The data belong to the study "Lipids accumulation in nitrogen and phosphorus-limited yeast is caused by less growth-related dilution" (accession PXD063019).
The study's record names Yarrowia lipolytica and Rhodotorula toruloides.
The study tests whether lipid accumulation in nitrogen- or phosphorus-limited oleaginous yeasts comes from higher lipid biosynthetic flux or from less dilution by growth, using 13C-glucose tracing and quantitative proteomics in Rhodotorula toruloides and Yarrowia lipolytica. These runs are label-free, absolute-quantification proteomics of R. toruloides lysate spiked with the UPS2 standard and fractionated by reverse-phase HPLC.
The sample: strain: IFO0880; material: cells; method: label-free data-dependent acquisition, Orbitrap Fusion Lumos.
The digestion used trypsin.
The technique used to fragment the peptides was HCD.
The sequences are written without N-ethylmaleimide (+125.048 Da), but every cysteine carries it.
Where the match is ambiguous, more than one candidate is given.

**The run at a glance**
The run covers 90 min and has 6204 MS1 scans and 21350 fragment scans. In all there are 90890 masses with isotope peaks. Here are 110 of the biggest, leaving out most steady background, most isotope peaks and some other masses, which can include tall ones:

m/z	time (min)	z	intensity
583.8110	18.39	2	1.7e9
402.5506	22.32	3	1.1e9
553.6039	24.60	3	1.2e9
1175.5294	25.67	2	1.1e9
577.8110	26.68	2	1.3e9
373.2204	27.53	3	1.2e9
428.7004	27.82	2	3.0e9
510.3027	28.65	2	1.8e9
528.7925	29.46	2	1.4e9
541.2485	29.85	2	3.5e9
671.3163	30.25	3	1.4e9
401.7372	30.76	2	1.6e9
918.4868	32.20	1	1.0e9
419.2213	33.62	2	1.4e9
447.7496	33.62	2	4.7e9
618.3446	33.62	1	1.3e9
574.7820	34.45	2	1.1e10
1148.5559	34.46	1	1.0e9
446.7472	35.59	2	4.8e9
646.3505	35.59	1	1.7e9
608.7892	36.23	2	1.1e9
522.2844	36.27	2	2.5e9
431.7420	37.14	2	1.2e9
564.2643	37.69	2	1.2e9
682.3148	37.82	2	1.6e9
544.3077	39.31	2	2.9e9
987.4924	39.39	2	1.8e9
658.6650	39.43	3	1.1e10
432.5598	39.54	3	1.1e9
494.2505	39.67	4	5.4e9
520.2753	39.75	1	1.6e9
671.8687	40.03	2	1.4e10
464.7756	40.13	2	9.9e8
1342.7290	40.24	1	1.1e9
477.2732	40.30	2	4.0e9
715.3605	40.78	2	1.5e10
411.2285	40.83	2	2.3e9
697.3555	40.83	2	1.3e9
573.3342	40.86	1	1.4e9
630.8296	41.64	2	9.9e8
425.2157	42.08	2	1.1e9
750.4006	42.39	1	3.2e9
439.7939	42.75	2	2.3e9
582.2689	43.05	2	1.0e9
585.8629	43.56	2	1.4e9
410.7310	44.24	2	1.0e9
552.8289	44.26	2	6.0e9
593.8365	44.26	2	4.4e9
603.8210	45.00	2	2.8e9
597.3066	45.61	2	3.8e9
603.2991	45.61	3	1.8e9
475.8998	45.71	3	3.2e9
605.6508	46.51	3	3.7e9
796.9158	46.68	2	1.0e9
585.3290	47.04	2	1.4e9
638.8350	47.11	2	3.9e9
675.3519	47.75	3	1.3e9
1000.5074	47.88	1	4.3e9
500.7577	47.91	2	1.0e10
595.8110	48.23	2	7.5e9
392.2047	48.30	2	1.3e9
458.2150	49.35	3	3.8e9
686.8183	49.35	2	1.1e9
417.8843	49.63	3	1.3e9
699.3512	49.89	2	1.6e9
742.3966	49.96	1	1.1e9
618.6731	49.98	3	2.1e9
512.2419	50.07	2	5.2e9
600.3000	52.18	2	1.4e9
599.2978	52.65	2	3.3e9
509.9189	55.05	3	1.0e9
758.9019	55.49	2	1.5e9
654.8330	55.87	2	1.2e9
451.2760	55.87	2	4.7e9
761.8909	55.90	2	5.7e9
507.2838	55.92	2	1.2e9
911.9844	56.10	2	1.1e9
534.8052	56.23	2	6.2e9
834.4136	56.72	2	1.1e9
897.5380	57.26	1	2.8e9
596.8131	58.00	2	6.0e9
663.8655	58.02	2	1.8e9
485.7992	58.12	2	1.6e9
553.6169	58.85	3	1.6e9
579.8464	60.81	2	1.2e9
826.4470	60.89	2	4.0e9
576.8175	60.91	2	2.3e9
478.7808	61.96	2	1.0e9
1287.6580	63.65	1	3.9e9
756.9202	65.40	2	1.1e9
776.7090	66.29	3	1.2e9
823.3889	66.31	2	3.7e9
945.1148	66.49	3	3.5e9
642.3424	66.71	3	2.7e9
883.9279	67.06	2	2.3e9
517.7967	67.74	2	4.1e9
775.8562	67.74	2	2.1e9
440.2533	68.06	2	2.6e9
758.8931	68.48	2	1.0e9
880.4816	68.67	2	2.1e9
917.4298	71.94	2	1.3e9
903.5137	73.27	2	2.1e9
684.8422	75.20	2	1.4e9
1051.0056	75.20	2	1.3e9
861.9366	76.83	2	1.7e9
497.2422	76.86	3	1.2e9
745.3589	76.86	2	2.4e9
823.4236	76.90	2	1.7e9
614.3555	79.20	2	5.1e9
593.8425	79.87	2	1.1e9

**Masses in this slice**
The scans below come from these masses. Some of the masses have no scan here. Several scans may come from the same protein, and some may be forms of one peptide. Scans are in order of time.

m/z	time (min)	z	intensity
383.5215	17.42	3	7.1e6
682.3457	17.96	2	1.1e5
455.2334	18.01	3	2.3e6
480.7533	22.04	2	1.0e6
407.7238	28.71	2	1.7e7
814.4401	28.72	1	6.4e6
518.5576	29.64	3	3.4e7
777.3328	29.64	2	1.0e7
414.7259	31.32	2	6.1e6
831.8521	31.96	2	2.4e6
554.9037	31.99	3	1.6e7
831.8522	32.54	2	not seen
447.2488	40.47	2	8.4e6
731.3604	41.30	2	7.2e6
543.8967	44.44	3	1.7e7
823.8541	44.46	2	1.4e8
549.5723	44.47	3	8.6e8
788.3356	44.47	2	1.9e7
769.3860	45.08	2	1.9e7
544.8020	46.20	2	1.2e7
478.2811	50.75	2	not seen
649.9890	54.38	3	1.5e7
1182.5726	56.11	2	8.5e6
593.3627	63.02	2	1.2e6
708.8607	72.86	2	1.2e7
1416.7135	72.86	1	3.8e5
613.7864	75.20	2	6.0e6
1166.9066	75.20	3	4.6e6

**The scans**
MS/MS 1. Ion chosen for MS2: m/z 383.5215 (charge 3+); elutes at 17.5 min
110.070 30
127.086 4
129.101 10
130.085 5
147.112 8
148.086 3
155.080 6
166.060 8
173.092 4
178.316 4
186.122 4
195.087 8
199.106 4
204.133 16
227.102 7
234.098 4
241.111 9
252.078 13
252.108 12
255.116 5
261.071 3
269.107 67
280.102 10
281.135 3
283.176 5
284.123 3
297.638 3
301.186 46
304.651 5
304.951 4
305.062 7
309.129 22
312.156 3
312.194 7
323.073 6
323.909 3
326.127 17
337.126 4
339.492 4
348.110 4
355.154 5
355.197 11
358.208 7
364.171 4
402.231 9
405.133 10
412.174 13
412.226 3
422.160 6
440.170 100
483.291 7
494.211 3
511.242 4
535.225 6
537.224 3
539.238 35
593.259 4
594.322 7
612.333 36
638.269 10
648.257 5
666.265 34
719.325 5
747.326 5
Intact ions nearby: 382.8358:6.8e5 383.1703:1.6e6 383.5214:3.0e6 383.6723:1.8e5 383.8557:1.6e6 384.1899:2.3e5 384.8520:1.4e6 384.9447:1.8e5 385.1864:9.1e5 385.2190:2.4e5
Peptide: not identified

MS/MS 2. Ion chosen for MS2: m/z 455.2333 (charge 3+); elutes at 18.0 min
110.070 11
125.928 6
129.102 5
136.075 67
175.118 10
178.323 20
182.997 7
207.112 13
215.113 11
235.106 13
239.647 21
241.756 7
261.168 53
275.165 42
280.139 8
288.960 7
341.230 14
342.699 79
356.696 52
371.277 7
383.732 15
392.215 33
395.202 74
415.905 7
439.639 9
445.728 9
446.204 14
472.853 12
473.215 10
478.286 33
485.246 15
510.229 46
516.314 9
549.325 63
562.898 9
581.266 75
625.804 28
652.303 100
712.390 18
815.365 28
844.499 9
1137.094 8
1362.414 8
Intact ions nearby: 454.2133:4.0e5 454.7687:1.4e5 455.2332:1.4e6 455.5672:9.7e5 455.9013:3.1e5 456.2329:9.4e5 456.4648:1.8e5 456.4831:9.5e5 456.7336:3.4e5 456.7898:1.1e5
Peptide: LARHAYAADYGR
Posterior probability: 99%
Source protein: Alpha/Beta hydrolase fold (AAT19DRAFT_16688, A0A2T0A418)
Peak identities: immonium H = 110.070, immonium Y = 136.075, y1 = 175.118, internal AY-CO = 207.112, y2-NH3 = 215.113, internal AY = 235.106, b4^2+ = 239.647, b5^2+ = 275.165, b3 = 341.230, b6^2+ = 356.696, b7^2+ = 392.215, y3 = 395.202, b4 = 478.286, b9^2+ = 485.246, y4 = 510.229, b5 = 549.325, y5 = 581.266, y11^2+ = 625.804, y6 = 652.303, b6 = 712.390, y7 = 815.365

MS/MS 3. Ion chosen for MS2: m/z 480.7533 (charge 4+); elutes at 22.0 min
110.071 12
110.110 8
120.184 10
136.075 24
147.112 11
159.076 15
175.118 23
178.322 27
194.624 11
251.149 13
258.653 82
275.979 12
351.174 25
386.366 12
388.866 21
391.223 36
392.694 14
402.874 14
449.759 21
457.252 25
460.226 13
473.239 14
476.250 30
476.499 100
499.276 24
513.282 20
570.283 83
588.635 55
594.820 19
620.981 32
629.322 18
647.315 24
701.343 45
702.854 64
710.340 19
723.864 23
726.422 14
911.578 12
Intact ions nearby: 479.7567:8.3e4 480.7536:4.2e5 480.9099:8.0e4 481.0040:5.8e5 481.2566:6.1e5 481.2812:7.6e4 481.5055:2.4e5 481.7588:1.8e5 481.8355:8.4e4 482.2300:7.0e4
Peptide: RASAAPARPFYSEGAGRR
Posterior probability: 90%
Source protein: Glycosyl transferase CAP10 domain-containing protein (AAT19DRAFT_10371, A0A2T0A0K5)
Peak identities: immonium Y = 136.075, internal AS = 159.076, y1 = 175.118, y3^2+ = 194.624, y5^2+ = 258.653, b8^2+ = 391.223, b5 = 457.252, precursor-H2O^4+ = 476.250, precursor-NH3^4+ = 476.499, y5-NH3 = 499.276, b10^2+ = 513.282, y10^2+ = 570.283, y17^3+ = 588.635, b11^2+ = 594.820, b12-H2O^2+ = 629.322, b13^2+ = 702.854, y13-NH3^2+ = 723.864

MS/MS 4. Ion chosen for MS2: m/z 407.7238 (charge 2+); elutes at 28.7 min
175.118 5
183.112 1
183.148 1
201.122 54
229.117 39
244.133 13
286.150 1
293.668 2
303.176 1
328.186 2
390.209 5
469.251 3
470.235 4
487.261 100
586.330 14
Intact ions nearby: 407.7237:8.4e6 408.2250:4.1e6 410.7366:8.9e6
Peptide: DLVPSQR
Posterior probability: 99%
Source protein: Cytochrome c oxidase subunit 6, mitochondrial (RHTO0S_19e02300g, A0A061BFE8)
Peak identities: y1 = 175.118, a2 = 201.122, b2 = 229.117, y4^2+ = 244.133, y2-NH3 = 286.150, y5^2+ = 293.668, y2 = 303.176, b3 = 328.186, y3 = 390.209, y4-H2O = 469.251, y4-NH3 = 470.235, y4 = 487.261, y5 = 586.330

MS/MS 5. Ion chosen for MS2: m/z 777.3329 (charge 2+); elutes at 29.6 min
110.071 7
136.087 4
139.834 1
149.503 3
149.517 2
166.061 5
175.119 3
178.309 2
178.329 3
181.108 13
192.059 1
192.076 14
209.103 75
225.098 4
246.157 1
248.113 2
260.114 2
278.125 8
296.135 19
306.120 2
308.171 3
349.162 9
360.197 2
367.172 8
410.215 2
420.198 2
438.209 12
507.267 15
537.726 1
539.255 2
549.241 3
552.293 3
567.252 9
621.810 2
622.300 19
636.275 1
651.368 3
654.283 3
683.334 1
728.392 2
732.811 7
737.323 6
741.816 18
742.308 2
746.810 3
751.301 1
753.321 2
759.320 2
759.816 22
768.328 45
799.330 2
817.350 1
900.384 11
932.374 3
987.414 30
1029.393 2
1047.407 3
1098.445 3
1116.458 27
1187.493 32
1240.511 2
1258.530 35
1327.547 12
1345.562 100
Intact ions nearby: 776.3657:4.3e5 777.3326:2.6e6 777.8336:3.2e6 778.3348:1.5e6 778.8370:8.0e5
Peptide: AHSAAESYDDFNAR
Posterior probability: 99%
Source protein: Cytochrome c oxidase subunit 6, mitochondrial (RHTO0S_19e02300g, A0A061BFE8)
Peak identities: immonium H = 110.071, y1 = 175.119, a2 = 181.108, b2 = 209.103, internal HS = 225.098, y2 = 246.157, b3-H2O = 278.125, b3 = 296.135, b4-H2O = 349.162, y3 = 360.197, b4 = 367.172, a5 = 410.215, b5-H2O = 420.198, b5 = 438.209, y4 = 507.267, a6 = 539.255, b6-H2O = 549.241, b6 = 567.252, b7-H2O = 636.275, b7 = 654.283, y13-H2O^2+ = 732.811, y6 = 737.323, y13^2+ = 741.816, precursor-H2O^2+ = 768.328, b8-H2O = 799.330, b8 = 817.350, y7 = 900.384, b9 = 932.374, y8 = 987.414, b10-H2O = 1029.393, b10 = 1047.407, y9-H2O = 1098.445, y9 = 1116.458, y10 = 1187.493, y11-H2O = 1240.511, y11 = 1258.530, y12-H2O = 1327.547, y12 = 1345.562

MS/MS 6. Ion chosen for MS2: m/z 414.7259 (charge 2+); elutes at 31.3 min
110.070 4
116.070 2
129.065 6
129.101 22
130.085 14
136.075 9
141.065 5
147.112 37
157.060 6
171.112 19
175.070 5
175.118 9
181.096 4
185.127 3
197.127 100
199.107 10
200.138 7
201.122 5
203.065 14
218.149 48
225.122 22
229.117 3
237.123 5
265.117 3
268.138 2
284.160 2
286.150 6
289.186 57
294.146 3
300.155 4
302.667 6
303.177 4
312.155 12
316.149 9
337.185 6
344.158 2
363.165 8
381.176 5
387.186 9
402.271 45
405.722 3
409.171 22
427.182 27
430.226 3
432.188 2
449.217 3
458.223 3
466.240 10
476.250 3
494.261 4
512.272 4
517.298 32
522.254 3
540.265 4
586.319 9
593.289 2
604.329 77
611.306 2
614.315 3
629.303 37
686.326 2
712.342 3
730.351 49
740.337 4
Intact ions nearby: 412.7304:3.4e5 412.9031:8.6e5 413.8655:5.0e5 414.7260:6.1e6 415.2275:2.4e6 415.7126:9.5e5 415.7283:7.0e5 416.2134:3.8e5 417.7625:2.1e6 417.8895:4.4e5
Peptide: (pyro)-ELSDLAAK
Posterior probability: 75%
Source protein: Short-chain dehydrogenase (FGENESH: predicted gene_8.416, A0A0K3CJJ6), if the peptide is right
Peak identities: y1-H2O = 129.101, y1-NH3 = 130.085, y1 = 147.112, internal SD-CO = 175.070, internal LA = 185.127, a2 = 197.127, y2-H2O = 200.138, y2-NH3 = 201.122, internal SD = 203.065, y2 = 218.149, b2 = 225.122, internal DL = 229.117, a3 = 284.160, y3 = 289.186, b3-H2O = 294.146, internal DLA = 300.155, y6^2+ = 302.667, b3 = 312.155, internal LSD = 316.149, internal SDLA = 387.186, y4 = 402.271, precursor-H2O^2+ = 405.722, b4-H2O = 409.171, b4 = 427.182, a5 = 512.272, y5 = 517.298, b5-H2O = 522.254, b5 = 540.265, y6-H2O = 586.319, b6-H2O = 593.289, y6 = 604.329, b6 = 611.306

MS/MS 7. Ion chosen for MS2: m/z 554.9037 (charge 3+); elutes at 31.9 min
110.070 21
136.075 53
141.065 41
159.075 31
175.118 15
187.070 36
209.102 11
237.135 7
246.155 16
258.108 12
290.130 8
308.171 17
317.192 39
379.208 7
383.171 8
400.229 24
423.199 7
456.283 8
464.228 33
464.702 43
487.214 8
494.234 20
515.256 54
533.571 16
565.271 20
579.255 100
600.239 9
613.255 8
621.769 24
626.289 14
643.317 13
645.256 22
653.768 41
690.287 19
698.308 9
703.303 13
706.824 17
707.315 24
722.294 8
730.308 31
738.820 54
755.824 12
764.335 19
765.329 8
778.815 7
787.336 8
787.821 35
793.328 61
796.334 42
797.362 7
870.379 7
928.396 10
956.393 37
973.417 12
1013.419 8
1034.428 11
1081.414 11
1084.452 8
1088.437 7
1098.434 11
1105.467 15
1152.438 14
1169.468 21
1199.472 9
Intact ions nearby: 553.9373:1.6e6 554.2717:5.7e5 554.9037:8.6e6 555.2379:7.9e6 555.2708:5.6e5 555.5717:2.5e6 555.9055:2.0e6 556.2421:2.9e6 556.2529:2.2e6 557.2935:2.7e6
Peptide: ADAVHACYQDM(ox)AAR
Posterior probability: 99%
Source protein: 60S ribosomal protein L20 (FGENESH: predicted gene_13.173, A0A061BNJ5)
Peak identities: immonium H = 110.070, immonium Y = 136.075, a2 = 159.075, y1 = 175.118, b2 = 187.070, internal HA = 209.102, internal VH = 237.135, y2 = 246.155, b3 = 258.108, y5^2+ = 290.130, internal AVH = 308.171, y3 = 317.192, internal AVHA = 379.208, y4-CH4SO = 400.229, internal DAVH = 423.199, y4 = 464.228, b5 = 494.234, y5-CH4SO = 515.256, precursor-CH4SO^3+ = 533.571, b6 = 565.271, y5 = 579.255, b10^2+ = 600.239, y10-CH4SO^2+ = 621.769, y6-CH4SO = 643.317, y10-NH3^2+ = 645.256, y10^2+ = 653.768, y6-NH3 = 690.287, y11^2+ = 703.303, y12-CH4SO^2+ = 706.824, y6 = 707.315, y12-NH3^2+ = 730.308, y12^2+ = 738.820, y13-CH4SO^2+ = 764.335, a7 = 765.329, y13-H2O^2+ = 787.336, y13-NH3^2+ = 787.821, b7 = 793.328, y13^2+ = 796.334, y7 = 870.379, a8 = 928.396, b8 = 956.393, y8-CH4SO = 1034.428, y8-NH3 = 1081.414, b9 = 1084.452, y8 = 1098.434, y9-CH4SO = 1105.467, y9-NH3 = 1152.438, y9 = 1169.468, b10 = 1199.472

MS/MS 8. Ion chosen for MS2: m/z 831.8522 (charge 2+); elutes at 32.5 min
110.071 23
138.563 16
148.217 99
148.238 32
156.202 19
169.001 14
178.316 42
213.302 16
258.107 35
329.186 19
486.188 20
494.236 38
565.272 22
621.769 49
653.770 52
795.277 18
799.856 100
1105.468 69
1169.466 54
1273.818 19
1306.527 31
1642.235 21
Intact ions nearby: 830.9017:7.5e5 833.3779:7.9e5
Same neutral mass as scan 7, in a different charge state. Shared peaks include that scan's b3, b5, b6, y9 and y10^2+.
Peptide: ADAVHACYQDM(ox)AAR
Posterior probability: 90%
Source protein: 60S ribosomal protein L20 (FGENESH: predicted gene_13.173, A0A061BNJ5)
Peak identities: immonium H = 110.071, b3 = 258.107, b5 = 494.236, b6 = 565.272, y10-CH4SO^2+ = 621.769, y10^2+ = 653.770, precursor-CH4SO^2+ = 799.856, y9-CH4SO = 1105.468, y9 = 1169.466, y10 = 1306.527

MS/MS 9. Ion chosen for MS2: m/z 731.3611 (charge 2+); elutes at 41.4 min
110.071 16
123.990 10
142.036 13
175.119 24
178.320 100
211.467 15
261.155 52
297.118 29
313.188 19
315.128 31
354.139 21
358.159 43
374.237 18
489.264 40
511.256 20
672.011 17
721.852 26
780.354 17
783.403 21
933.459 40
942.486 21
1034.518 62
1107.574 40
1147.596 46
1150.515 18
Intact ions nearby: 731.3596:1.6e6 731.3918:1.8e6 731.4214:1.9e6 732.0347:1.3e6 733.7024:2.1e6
Peptide: EGQLTNDSLEVTR
Posterior probability: 90%
Source protein: Ribosome biogenesis protein RLP24 (AAT19DRAFT_13853, A0A2T0A9Z0)
Peak identities: y1 = 175.119, b3-H2O = 297.118, b3 = 315.128, b5-H2O = 511.256, y8 = 933.459, y9 = 1034.518, y10 = 1147.596

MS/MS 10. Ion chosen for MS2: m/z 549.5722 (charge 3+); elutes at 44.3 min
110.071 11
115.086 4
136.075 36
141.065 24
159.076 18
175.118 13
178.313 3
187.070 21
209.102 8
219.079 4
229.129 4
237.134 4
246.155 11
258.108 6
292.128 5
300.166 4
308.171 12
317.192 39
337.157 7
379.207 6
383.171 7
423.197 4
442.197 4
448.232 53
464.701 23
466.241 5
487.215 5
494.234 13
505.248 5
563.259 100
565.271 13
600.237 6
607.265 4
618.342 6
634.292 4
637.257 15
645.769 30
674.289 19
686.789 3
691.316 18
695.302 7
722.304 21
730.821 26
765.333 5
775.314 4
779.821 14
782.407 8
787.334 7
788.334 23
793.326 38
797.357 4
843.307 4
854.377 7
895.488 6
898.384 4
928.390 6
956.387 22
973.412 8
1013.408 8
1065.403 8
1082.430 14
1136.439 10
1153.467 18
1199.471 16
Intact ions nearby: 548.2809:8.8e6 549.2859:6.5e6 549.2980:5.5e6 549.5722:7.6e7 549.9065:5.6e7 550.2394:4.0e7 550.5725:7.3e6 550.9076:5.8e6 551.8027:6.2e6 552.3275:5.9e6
Relative to scan 7, this peptide measures about 15.99 Da lighter. The peaks in common include scan 7's b6, b7, b8, b10, b10^2+, y1, y2 and y3. Shifted by that mass: that scan's y4 to 448.232, y5 to 563.259, y6 to 691.316, y7 to 854.377, y8 to 1082.430.
Peptide: ADAVHACYQDMAAR
Posterior probability: 99%
Source protein: 60S ribosomal protein L20 (FGENESH: predicted gene_13.173, A0A061BNJ5)
Peak identities: immonium H = 110.071, immonium Y = 136.075, a2 = 159.076, y1 = 175.118, b2 = 187.070, internal HA = 209.102, y2-NH3 = 229.129, internal VH = 237.134, y2 = 246.155, b3 = 258.108, internal YQ = 292.128, y3-NH3 = 300.166, internal AVH = 308.171, y3 = 317.192, y6-H2O^2+ = 337.157, internal AVHA = 379.207, internal DAVH = 423.197, y4 = 448.232, a5 = 466.241, b5 = 494.234, y5 = 563.259, b6 = 565.271, b10^2+ = 600.237, y10-NH3^2+ = 637.257, y10^2+ = 645.769, y6-NH3 = 674.289, y11-NH3^2+ = 686.789, y6 = 691.316, y11^2+ = 695.302, y12-NH3^2+ = 722.304, y12^2+ = 730.821, a7 = 765.333, b7-H2O = 775.314, y13-NH3^2+ = 779.821, y13^2+ = 788.334, b7 = 793.326, y7 = 854.377, a8 = 928.390, b8 = 956.387, y8-NH3 = 1065.403, y8 = 1082.430, y9-NH3 = 1136.439, y9 = 1153.467, b10 = 1199.471

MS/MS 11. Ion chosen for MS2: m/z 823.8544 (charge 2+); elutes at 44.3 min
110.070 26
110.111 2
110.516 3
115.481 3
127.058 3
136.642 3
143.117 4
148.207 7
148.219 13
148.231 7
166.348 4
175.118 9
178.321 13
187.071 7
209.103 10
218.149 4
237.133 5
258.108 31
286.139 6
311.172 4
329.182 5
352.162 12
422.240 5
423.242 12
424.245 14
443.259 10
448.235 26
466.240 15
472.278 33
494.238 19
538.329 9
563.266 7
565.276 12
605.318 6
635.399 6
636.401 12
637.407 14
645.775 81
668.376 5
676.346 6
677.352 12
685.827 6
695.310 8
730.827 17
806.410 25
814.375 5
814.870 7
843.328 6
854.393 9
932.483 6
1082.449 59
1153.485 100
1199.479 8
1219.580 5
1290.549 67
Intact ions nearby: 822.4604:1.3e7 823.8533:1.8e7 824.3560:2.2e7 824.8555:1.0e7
The same neutral mass as scan 10, at another charge and at about the same time. Recurring here: scan 10's y4, y5, y7, y8, y9, y10^2+, y11^2+ and y12^2+.
Peptide: ADAVHACYQDMAAR
Posterior probability: 99%
Source protein: 60S ribosomal protein L20 (FGENESH: predicted gene_13.173, A0A061BNJ5)
Peak identities: immonium H = 110.070, y1 = 175.118, b2 = 187.071, internal HA = 209.103, b3 = 258.108, internal DAV = 286.139, y4 = 448.235, a5 = 466.240, b5 = 494.238, y5 = 563.266, b6 = 565.276, y10^2+ = 645.775, y11^2+ = 695.310, y12^2+ = 730.827, precursor-H2O^2+ = 814.870, y7 = 854.393, y8 = 1082.449, y9 = 1153.485, b10 = 1199.479, y10 = 1290.549

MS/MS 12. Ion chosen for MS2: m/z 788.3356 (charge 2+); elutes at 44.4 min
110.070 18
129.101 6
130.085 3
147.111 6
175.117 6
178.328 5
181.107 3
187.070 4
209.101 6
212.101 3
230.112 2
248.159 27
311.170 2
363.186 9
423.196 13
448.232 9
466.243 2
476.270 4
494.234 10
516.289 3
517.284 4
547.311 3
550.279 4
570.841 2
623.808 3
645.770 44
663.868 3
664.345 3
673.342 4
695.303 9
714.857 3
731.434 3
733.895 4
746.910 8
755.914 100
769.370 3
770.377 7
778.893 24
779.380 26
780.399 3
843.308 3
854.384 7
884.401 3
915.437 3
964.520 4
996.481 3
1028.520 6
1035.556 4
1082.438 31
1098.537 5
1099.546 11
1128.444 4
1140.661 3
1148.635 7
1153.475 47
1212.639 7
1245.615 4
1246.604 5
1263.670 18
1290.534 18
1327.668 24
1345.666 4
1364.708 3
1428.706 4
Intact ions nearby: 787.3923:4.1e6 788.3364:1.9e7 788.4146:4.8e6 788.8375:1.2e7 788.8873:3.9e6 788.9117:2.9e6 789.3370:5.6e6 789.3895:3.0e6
Against scan 11, this peptide measures about 71.04 Da lighter. The two peak together, so the shorter may have broken off the longer in the ion source. The peaks in common include that scan's y1, y4, y7, y8, y9, y10, y10^2+ and y11^2+. Moved by the same mass: that scan's b3 to 187.070 (b2 here), b5 to 423.196 (b4 here), b6 to 494.234 (b5 here), b10 to 1128.444 (b9 here).
Peptide: DAVHACYQDMAAR
Posterior probability: 99%
Source protein: 60S ribosomal protein L20 (FGENESH: predicted gene_13.173, A0A061BNJ5)
Peak identities: immonium H = 110.070, y1 = 175.117, b2 = 187.070, b4 = 423.196, y4 = 448.232, a5 = 466.243, b5 = 494.234, y10^2+ = 645.770, y11^2+ = 695.303, y7 = 854.384, y8 = 1082.438, b9 = 1128.444, y9 = 1153.475, y10 = 1290.534

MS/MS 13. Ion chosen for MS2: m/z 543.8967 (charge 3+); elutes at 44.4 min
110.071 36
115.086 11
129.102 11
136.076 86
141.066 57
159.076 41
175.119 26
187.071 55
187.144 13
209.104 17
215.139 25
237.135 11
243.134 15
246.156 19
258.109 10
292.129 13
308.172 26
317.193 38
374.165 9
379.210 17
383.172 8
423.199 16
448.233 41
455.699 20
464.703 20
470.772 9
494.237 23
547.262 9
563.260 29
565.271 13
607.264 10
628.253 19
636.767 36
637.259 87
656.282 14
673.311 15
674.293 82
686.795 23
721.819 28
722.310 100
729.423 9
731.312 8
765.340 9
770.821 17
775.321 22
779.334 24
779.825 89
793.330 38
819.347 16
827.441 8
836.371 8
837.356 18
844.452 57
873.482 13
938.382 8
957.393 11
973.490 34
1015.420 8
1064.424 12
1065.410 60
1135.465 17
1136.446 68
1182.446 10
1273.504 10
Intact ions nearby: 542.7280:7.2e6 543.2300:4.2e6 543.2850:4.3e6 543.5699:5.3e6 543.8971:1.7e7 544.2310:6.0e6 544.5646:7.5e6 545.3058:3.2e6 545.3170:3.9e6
Relative to scan 11, this peptide measures about 17.03 Da lighter. Shared peaks include that scan's b2, b3, b5, b6, y1, y4 and y5. Moved by the same mass: scan 11's b10 to 1182.446, y7 to 837.356, y8 to 1065.410, y9 to 1136.446, y10 to 1273.504.
Peptide: ADAVHACYQ(-nh3)DMAAR
Posterior probability: 75%
Source protein: 60S ribosomal protein L20 (FGENESH: predicted gene_13.173, A0A061BNJ5), if the peptide is right
Peak identities: immonium H = 110.071, immonium Y = 136.076, a2 = 159.076, y1 = 175.119, b2 = 187.071, internal HA = 209.104, internal VH = 237.135, y2 = 246.156, b3 = 258.109, internal AVH = 308.172, y3 = 317.193, internal AVHA = 379.210, internal DAVH = 423.199, y4 = 448.233, b5 = 494.237, b6-H2O = 547.262, y5 = 563.260, b6 = 565.271, y10-H2O^2+ = 628.253, y10^2+ = 637.259, y6-H2O = 656.282, y6 = 674.293, y11^2+ = 686.795, y12^2+ = 722.310, a7 = 765.340, y13-H2O^2+ = 770.821, b7-H2O = 775.321, y13^2+ = 779.825, b7 = 793.330, y7-H2O = 819.347, y7 = 837.356, b8-H2O = 938.382, y8 = 1065.410, y9 = 1136.446, b10 = 1182.446, y10 = 1273.504

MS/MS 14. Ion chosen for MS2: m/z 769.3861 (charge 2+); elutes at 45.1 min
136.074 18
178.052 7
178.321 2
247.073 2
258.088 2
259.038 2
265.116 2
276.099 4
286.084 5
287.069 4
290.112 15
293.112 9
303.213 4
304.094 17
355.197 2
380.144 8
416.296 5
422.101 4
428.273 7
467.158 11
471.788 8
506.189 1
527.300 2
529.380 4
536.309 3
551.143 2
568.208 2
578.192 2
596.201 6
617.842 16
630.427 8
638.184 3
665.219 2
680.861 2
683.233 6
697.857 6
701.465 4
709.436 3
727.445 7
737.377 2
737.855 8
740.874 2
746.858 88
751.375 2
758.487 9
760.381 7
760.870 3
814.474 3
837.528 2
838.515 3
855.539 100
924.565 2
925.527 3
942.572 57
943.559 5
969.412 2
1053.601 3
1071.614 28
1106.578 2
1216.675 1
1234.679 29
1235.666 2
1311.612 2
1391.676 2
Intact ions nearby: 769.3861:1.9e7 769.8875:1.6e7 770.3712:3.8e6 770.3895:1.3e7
Peptide: not identified

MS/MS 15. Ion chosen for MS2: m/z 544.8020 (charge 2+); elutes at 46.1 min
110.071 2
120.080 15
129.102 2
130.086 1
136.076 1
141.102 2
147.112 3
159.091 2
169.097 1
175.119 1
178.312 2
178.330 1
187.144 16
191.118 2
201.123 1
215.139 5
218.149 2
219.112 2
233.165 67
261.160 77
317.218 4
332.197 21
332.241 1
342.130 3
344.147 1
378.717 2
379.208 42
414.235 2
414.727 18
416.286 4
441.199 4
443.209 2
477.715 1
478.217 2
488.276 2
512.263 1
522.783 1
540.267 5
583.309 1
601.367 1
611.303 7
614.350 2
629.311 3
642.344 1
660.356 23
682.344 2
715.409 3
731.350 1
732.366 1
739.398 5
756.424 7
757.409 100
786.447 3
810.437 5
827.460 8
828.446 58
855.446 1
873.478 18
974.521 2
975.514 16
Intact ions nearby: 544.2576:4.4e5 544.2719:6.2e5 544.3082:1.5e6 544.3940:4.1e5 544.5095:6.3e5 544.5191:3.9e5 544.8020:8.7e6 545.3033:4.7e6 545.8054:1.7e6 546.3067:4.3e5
Peptide: IFAPN(deam)EVVAK
Posterior probability: 98%
Source protein: 60S ribosomal protein L20 (FGENESH: predicted gene_13.173, A0A061BNJ5)
Peak identities: immonium F = 120.080, y1-H2O = 129.102, y1-NH3 = 130.086, internal AP-CO = 141.102, y1 = 147.112, internal AP = 169.097, internal FA-CO = 191.118, y2-NH3 = 201.123, y2 = 218.149, internal FA = 219.112, a2 = 233.165, b2 = 261.160, y3 = 317.218, b3 = 332.197, internal PN(deam)E = 342.130, internal N(deam)EV = 344.147, y7^2+ = 379.208, y8^2+ = 414.727, y4 = 416.286, internal PN(deam)EV = 441.199, internal PN(deam)EVV = 540.267, internal PN(deam)EVVA = 611.303, y6-H2O = 642.344, y6 = 660.356, y7-H2O = 739.398, y7 = 757.409, y8-H2O = 810.437, y8 = 828.446, y9 = 975.514

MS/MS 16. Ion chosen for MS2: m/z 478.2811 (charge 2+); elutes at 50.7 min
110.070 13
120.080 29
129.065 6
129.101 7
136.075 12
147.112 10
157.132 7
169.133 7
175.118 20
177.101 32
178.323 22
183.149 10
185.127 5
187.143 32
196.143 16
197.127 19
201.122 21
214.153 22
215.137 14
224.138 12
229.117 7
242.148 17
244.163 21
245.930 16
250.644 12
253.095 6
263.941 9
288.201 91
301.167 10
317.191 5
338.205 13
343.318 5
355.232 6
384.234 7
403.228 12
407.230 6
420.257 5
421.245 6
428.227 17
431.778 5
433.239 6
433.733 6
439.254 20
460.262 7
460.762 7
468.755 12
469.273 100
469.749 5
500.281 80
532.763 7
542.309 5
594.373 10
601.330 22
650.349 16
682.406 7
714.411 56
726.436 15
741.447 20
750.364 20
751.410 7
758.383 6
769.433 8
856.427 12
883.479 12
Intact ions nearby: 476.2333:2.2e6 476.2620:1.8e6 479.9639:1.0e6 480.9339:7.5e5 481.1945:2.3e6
Peptide: QLLTPN(deam)LR
Posterior probability: 99%
Source protein: 60S ribosomal protein L20 (FGENESH: predicted gene_13.173, A0A061BNJ5)
Peak identities: y1 = 175.118, internal LT-CO = 187.143, internal LT-H2O = 197.127, internal N(deam)L-CO = 201.122, a2 = 214.153, internal LT = 215.137, b2-H2O = 224.138, internal N(deam)L = 229.117, b2 = 242.148, y4^2+ = 250.644, y2 = 288.201, y5^2+ = 301.167, b3-NH3 = 338.205, b3 = 355.232, y3 = 403.228, b4-NH3 = 439.254, precursor-H2O^2+ = 469.273, y4 = 500.281, y5 = 601.330, b6-H2O = 650.349, y6 = 714.411

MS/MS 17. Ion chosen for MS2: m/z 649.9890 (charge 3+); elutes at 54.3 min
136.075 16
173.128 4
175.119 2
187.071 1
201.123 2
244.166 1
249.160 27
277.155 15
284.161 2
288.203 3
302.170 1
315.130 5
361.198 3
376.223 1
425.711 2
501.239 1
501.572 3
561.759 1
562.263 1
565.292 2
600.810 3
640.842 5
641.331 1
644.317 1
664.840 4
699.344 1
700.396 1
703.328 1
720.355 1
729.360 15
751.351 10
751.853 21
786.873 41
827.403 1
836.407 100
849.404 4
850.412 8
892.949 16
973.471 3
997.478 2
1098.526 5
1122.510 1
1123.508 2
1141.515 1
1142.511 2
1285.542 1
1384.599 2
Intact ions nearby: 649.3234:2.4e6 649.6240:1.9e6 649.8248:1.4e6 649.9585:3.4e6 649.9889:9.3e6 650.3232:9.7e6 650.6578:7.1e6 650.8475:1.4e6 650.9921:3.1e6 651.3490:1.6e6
Peptide: YLVDEQARPSWGEEIR
Posterior probability: 99%
Source protein: shikimate kinase (AAT19DRAFT_13706, A0A2T0ACC0)
Peak identities: immonium Y = 136.075, y1 = 175.119, internal GE = 187.071, a2 = 249.160, b2 = 277.155, y2 = 288.203, b3 = 376.223, y9^2+ = 565.292, y10^2+ = 600.810, precursor-NH3^3+ = 644.317, y11^2+ = 664.840, y12-H2O^2+ = 720.355, y12^2+ = 729.360, y13^2+ = 786.873, y14-H2O^2+ = 827.403, y14^2+ = 836.407, y15^2+ = 892.949, y8 = 973.471

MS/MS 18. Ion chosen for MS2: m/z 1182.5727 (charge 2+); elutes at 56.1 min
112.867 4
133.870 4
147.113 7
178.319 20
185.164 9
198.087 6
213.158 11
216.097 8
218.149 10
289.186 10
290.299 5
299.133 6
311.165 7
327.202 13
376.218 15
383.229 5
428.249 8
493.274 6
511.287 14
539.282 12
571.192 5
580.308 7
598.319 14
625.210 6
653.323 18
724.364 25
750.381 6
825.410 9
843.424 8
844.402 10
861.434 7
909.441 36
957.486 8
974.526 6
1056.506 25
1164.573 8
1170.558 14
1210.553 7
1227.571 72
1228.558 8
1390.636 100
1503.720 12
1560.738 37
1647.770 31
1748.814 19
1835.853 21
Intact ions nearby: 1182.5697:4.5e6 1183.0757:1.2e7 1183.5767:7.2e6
Peptide: VINTTSTSGIYGNFGQANYSAAK
Posterior probability: 99%
Source protein: Peroxisomal hydratase-dehydrogenase-epimerase (MFE2, Q9P4D9, Yarrowia lipolytica)
Peak identities: y1 = 147.113, a2 = 185.164, internal NT-H2O = 198.087, b2 = 213.158, internal NT = 216.097, y2 = 218.149, y3 = 289.186, b3 = 327.202, y4 = 376.218, b4 = 428.249, b5-H2O = 511.287, y5 = 539.282, b6-H2O = 598.319, y6 = 653.323, y7 = 724.364, b9-H2O = 843.424, b9-NH3 = 844.402, b9 = 861.434, y9 = 909.441, b10-NH3 = 957.486, y10 = 1056.506, y11 = 1170.558, y12-NH3 = 1210.553, y12 = 1227.571, y13 = 1390.636, y14 = 1503.720, y15 = 1560.738, y16 = 1647.770, y17 = 1748.814, y18 = 1835.853

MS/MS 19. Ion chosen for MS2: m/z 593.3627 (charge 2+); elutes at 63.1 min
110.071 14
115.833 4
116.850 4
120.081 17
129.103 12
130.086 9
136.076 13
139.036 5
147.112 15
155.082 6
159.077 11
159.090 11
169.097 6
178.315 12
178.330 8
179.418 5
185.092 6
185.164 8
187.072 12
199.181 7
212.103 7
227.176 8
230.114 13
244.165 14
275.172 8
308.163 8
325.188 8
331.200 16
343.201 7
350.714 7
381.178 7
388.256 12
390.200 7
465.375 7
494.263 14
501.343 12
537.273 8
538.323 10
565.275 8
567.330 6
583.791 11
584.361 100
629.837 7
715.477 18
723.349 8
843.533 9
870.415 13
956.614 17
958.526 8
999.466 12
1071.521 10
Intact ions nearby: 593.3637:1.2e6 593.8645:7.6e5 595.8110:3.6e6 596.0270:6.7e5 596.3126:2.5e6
Peptide: QTLQTLLLQK
Posterior probability: 99%
Source protein: Uncharacterized protein (FGENESH: predicted gene_5.299, A0A0K3CDB8)
Peak identities: y1-H2O = 129.103, y1-NH3 = 130.086, y1 = 147.112, internal LL-CO = 199.181, b2-H2O = 212.103, internal LL = 227.176, b2 = 230.114, y2 = 275.172, b3-H2O = 325.188, b3 = 343.201, y3 = 388.256, y4 = 501.343, precursor-H2O^2+ = 584.361, y6 = 715.477, y7 = 843.533, y8 = 956.614

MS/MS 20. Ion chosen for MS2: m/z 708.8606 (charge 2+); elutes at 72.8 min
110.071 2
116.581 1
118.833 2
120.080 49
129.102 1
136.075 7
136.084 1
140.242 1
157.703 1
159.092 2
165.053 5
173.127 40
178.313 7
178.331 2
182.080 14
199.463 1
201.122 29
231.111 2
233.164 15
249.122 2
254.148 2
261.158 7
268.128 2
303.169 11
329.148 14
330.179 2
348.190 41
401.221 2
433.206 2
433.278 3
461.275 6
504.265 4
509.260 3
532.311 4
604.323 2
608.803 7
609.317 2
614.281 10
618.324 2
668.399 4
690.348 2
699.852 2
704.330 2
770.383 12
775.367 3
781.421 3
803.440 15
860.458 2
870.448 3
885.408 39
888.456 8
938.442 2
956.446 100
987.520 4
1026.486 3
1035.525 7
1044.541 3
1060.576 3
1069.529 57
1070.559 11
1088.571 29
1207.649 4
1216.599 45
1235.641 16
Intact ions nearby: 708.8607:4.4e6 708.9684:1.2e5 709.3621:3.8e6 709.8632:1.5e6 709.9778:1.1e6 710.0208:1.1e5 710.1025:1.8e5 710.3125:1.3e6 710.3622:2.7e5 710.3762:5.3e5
Peptide: SLFLAN(deam)RPSTFY
Posterior probability: 99%
Source protein: 60S ribosomal protein L20 (FGENESH: predicted gene_13.173, A0A061BNJ5)
Peak identities: immonium F = 120.080, immonium Y = 136.075, a2 = 173.127, y1 = 182.080, b2 = 201.122, internal TF-H2O = 231.111, internal LF-CO = 233.164, internal TF = 249.122, internal LF = 261.158, y2 = 329.148, b3-H2O = 330.179, b3 = 348.190, internal PSTF = 433.206, a4 = 433.278, b4 = 461.275, b5 = 532.311, y10^2+ = 608.803, b11-H2O^2+ = 609.317, y5 = 614.281, b11^2+ = 618.324, precursor-H2O^2+ = 699.852, y6 = 770.383, b7 = 803.440, y7 = 885.408, y8-H2O = 938.442, y8 = 956.446, b9 = 987.520, a10 = 1060.576, y9 = 1069.529, b10-H2O = 1070.559, b10 = 1088.571, a11 = 1207.649, y10 = 1216.599, b11 = 1235.641

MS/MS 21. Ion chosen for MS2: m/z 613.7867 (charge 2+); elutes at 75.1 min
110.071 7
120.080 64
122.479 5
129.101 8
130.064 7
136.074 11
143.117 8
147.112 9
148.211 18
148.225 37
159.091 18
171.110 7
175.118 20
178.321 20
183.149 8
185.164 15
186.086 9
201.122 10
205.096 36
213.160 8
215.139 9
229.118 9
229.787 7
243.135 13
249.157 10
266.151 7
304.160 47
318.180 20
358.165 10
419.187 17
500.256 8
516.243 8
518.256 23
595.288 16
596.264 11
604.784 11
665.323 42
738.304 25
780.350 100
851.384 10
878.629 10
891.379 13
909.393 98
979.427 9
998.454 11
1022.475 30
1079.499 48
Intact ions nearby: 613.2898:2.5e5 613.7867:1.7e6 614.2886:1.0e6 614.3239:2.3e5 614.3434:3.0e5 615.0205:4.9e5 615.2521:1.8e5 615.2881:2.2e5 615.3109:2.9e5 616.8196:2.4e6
Peptide: FGLEDFVDER
Posterior probability: 99%
Source protein: WLM domain-domain containing protein (FGENESH: predicted gene_2.175, A0A0K3C9E3)
Peak identities: immonium F = 120.080, y1 = 175.118, b2 = 205.096, internal LE-CO = 215.139, internal LE = 243.135, y2 = 304.160, b3 = 318.180, y3 = 419.187, y4 = 518.256, precursor-H2O^2+ = 604.784, y5 = 665.323, y6 = 780.350, y7-H2O = 891.379, y7 = 909.393, y8 = 1022.475, y9 = 1079.499

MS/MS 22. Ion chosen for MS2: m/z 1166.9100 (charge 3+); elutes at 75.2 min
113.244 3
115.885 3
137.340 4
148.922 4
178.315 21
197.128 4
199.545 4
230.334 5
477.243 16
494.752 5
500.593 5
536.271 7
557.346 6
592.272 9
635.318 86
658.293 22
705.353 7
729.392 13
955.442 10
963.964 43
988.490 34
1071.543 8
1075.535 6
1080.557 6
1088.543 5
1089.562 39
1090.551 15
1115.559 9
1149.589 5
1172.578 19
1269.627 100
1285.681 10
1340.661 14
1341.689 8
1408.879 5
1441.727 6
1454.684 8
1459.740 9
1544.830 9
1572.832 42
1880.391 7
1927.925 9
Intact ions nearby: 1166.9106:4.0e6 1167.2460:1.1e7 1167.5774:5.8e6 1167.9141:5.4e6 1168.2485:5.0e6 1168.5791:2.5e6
Peptide: RTSVLGDSATTPVSSLPGNGFNAPPSPWIDQSSR
Posterior probability: 90%
Source protein: Glycosyl transferase CAP10 domain-containing protein (AAT19DRAFT_10371, A0A2T0A0K5)
Peak identities: internal PV = 197.128, y4 = 477.243, b10^2+ = 494.752, b11-H2O^2+ = 536.271, b5 = 557.346, y5 = 592.272, y11^2+ = 635.318, y6 = 705.353, b7 = 729.392, y18-NH3^2+ = 955.442, y18^2+ = 963.964, b10 = 988.490, b11-H2O = 1071.543, y9 = 1075.535, b11 = 1089.562, b23^2+ = 1115.559, y10 = 1172.578, y11 = 1269.627, b13 = 1285.681, y12 = 1340.661, b15-H2O = 1441.727, y13 = 1454.684, b15 = 1459.740, a16 = 1544.830, b16 = 1572.832

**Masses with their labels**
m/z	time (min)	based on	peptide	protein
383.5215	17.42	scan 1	no label	-
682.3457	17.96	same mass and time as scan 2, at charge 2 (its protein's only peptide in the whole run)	LARHAYAADYGR	Alpha/Beta hydrolase fold (A0A2T0A418) (rests on one peptide)
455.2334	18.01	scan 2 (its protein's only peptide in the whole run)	LARHAYAADYGR	Alpha/Beta hydrolase fold (A0A2T0A418) (rests on one peptide)
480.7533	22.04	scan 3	RASAAPARPFYSEGAGRR	Glycosyl transferase CAP10 domain-containing protein (A0A2T0A0K5)
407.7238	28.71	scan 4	DLVPSQR	Cytochrome c oxidase subunit 6, mitochondrial (A0A061BFE8)
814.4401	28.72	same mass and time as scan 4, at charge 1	DLVPSQR	Cytochrome c oxidase subunit 6, mitochondrial (A0A061BFE8)
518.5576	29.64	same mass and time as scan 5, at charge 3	AHSAAESYDDFNAR	Cytochrome c oxidase subunit 6, mitochondrial (A0A061BFE8)
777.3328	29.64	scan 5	AHSAAESYDDFNAR	Cytochrome c oxidase subunit 6, mitochondrial (A0A061BFE8)
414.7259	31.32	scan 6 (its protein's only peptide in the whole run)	(pyro)-ELSDLAAK (uncertain)	Short-chain dehydrogenase (A0A0K3CJJ6), if the peptide is right (rests on one peptide)
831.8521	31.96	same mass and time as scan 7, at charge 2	ADAVHACYQDM(ox)AAR	60S ribosomal protein L20 (A0A061BNJ5)
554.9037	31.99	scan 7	ADAVHACYQDM(ox)AAR	60S ribosomal protein L20 (A0A061BNJ5)
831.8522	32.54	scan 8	ADAVHACYQDM(ox)AAR	60S ribosomal protein L20 (A0A061BNJ5)
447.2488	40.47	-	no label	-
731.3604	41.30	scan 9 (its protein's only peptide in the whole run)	EGQLTNDSLEVTR	Ribosome biogenesis protein RLP24 (A0A2T0A9Z0) (rests on one peptide)
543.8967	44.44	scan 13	ADAVHACYQ(-nh3)DMAAR (uncertain)	60S ribosomal protein L20 (A0A061BNJ5), if the peptide is right
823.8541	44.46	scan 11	ADAVHACYQDMAAR	60S ribosomal protein L20 (A0A061BNJ5)
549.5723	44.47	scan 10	ADAVHACYQDMAAR	60S ribosomal protein L20 (A0A061BNJ5)
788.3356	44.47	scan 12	DAVHACYQDMAAR	60S ribosomal protein L20 (A0A061BNJ5)
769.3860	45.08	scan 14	no label	-
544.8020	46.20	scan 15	IFAPN(deam)EVVAK	60S ribosomal protein L20 (A0A061BNJ5)
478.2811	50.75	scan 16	QLLTPN(deam)LR	60S ribosomal protein L20 (A0A061BNJ5)
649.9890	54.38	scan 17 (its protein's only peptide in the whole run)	YLVDEQARPSWGEEIR	shikimate kinase (A0A2T0ACC0) (rests on one peptide)
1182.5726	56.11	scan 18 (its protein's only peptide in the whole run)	VINTTSTSGIYGNFGQANYSAAK	MFE2 (rests on one peptide)
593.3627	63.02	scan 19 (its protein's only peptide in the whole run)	QTLQTLLLQK	Uncharacterized protein (A0A0K3CDB8) (rests on one peptide)
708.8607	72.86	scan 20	SLFLAN(deam)RPSTFY	60S ribosomal protein L20 (A0A061BNJ5)
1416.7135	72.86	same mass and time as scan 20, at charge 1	SLFLAN(deam)RPSTFY	60S ribosomal protein L20 (A0A061BNJ5)
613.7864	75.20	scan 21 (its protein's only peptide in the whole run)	FGLEDFVDER	WLM domain-domain containing protein (A0A0K3C9E3) (rests on one peptide)
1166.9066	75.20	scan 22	RTSVLGDSATTPVSSLPGNGFNAPPSPWIDQSSR	Glycosyl transferase CAP10 domain-containing protein (A0A2T0A0K5)

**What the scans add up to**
- Scans 3 and 22: 2 peptides of Glycosyl transferase CAP10 domain-containing protein (AAT19DRAFT_10371, A0A2T0A0K5). These scans cover residues 11-44 and 104-121 of its 792 residues.
- Scans 4 and 5: 2 peptides of Cytochrome c oxidase subunit 6, mitochondrial (RHTO0S_19e02300g, A0A061BFE8). These scans cover residues 29-42 and 67-73 of its 134 residues.
- Scans 7, 8, 10, 11, 12, 15, 16 and 20: 5 peptides of 60S ribosomal protein L20 (FGENESH: predicted gene_13.173, A0A061BNJ5). These scans cover residues 29-38, 100-113, 142-149 and 161-172 of its 172 residues. Scan 13 may belong here too.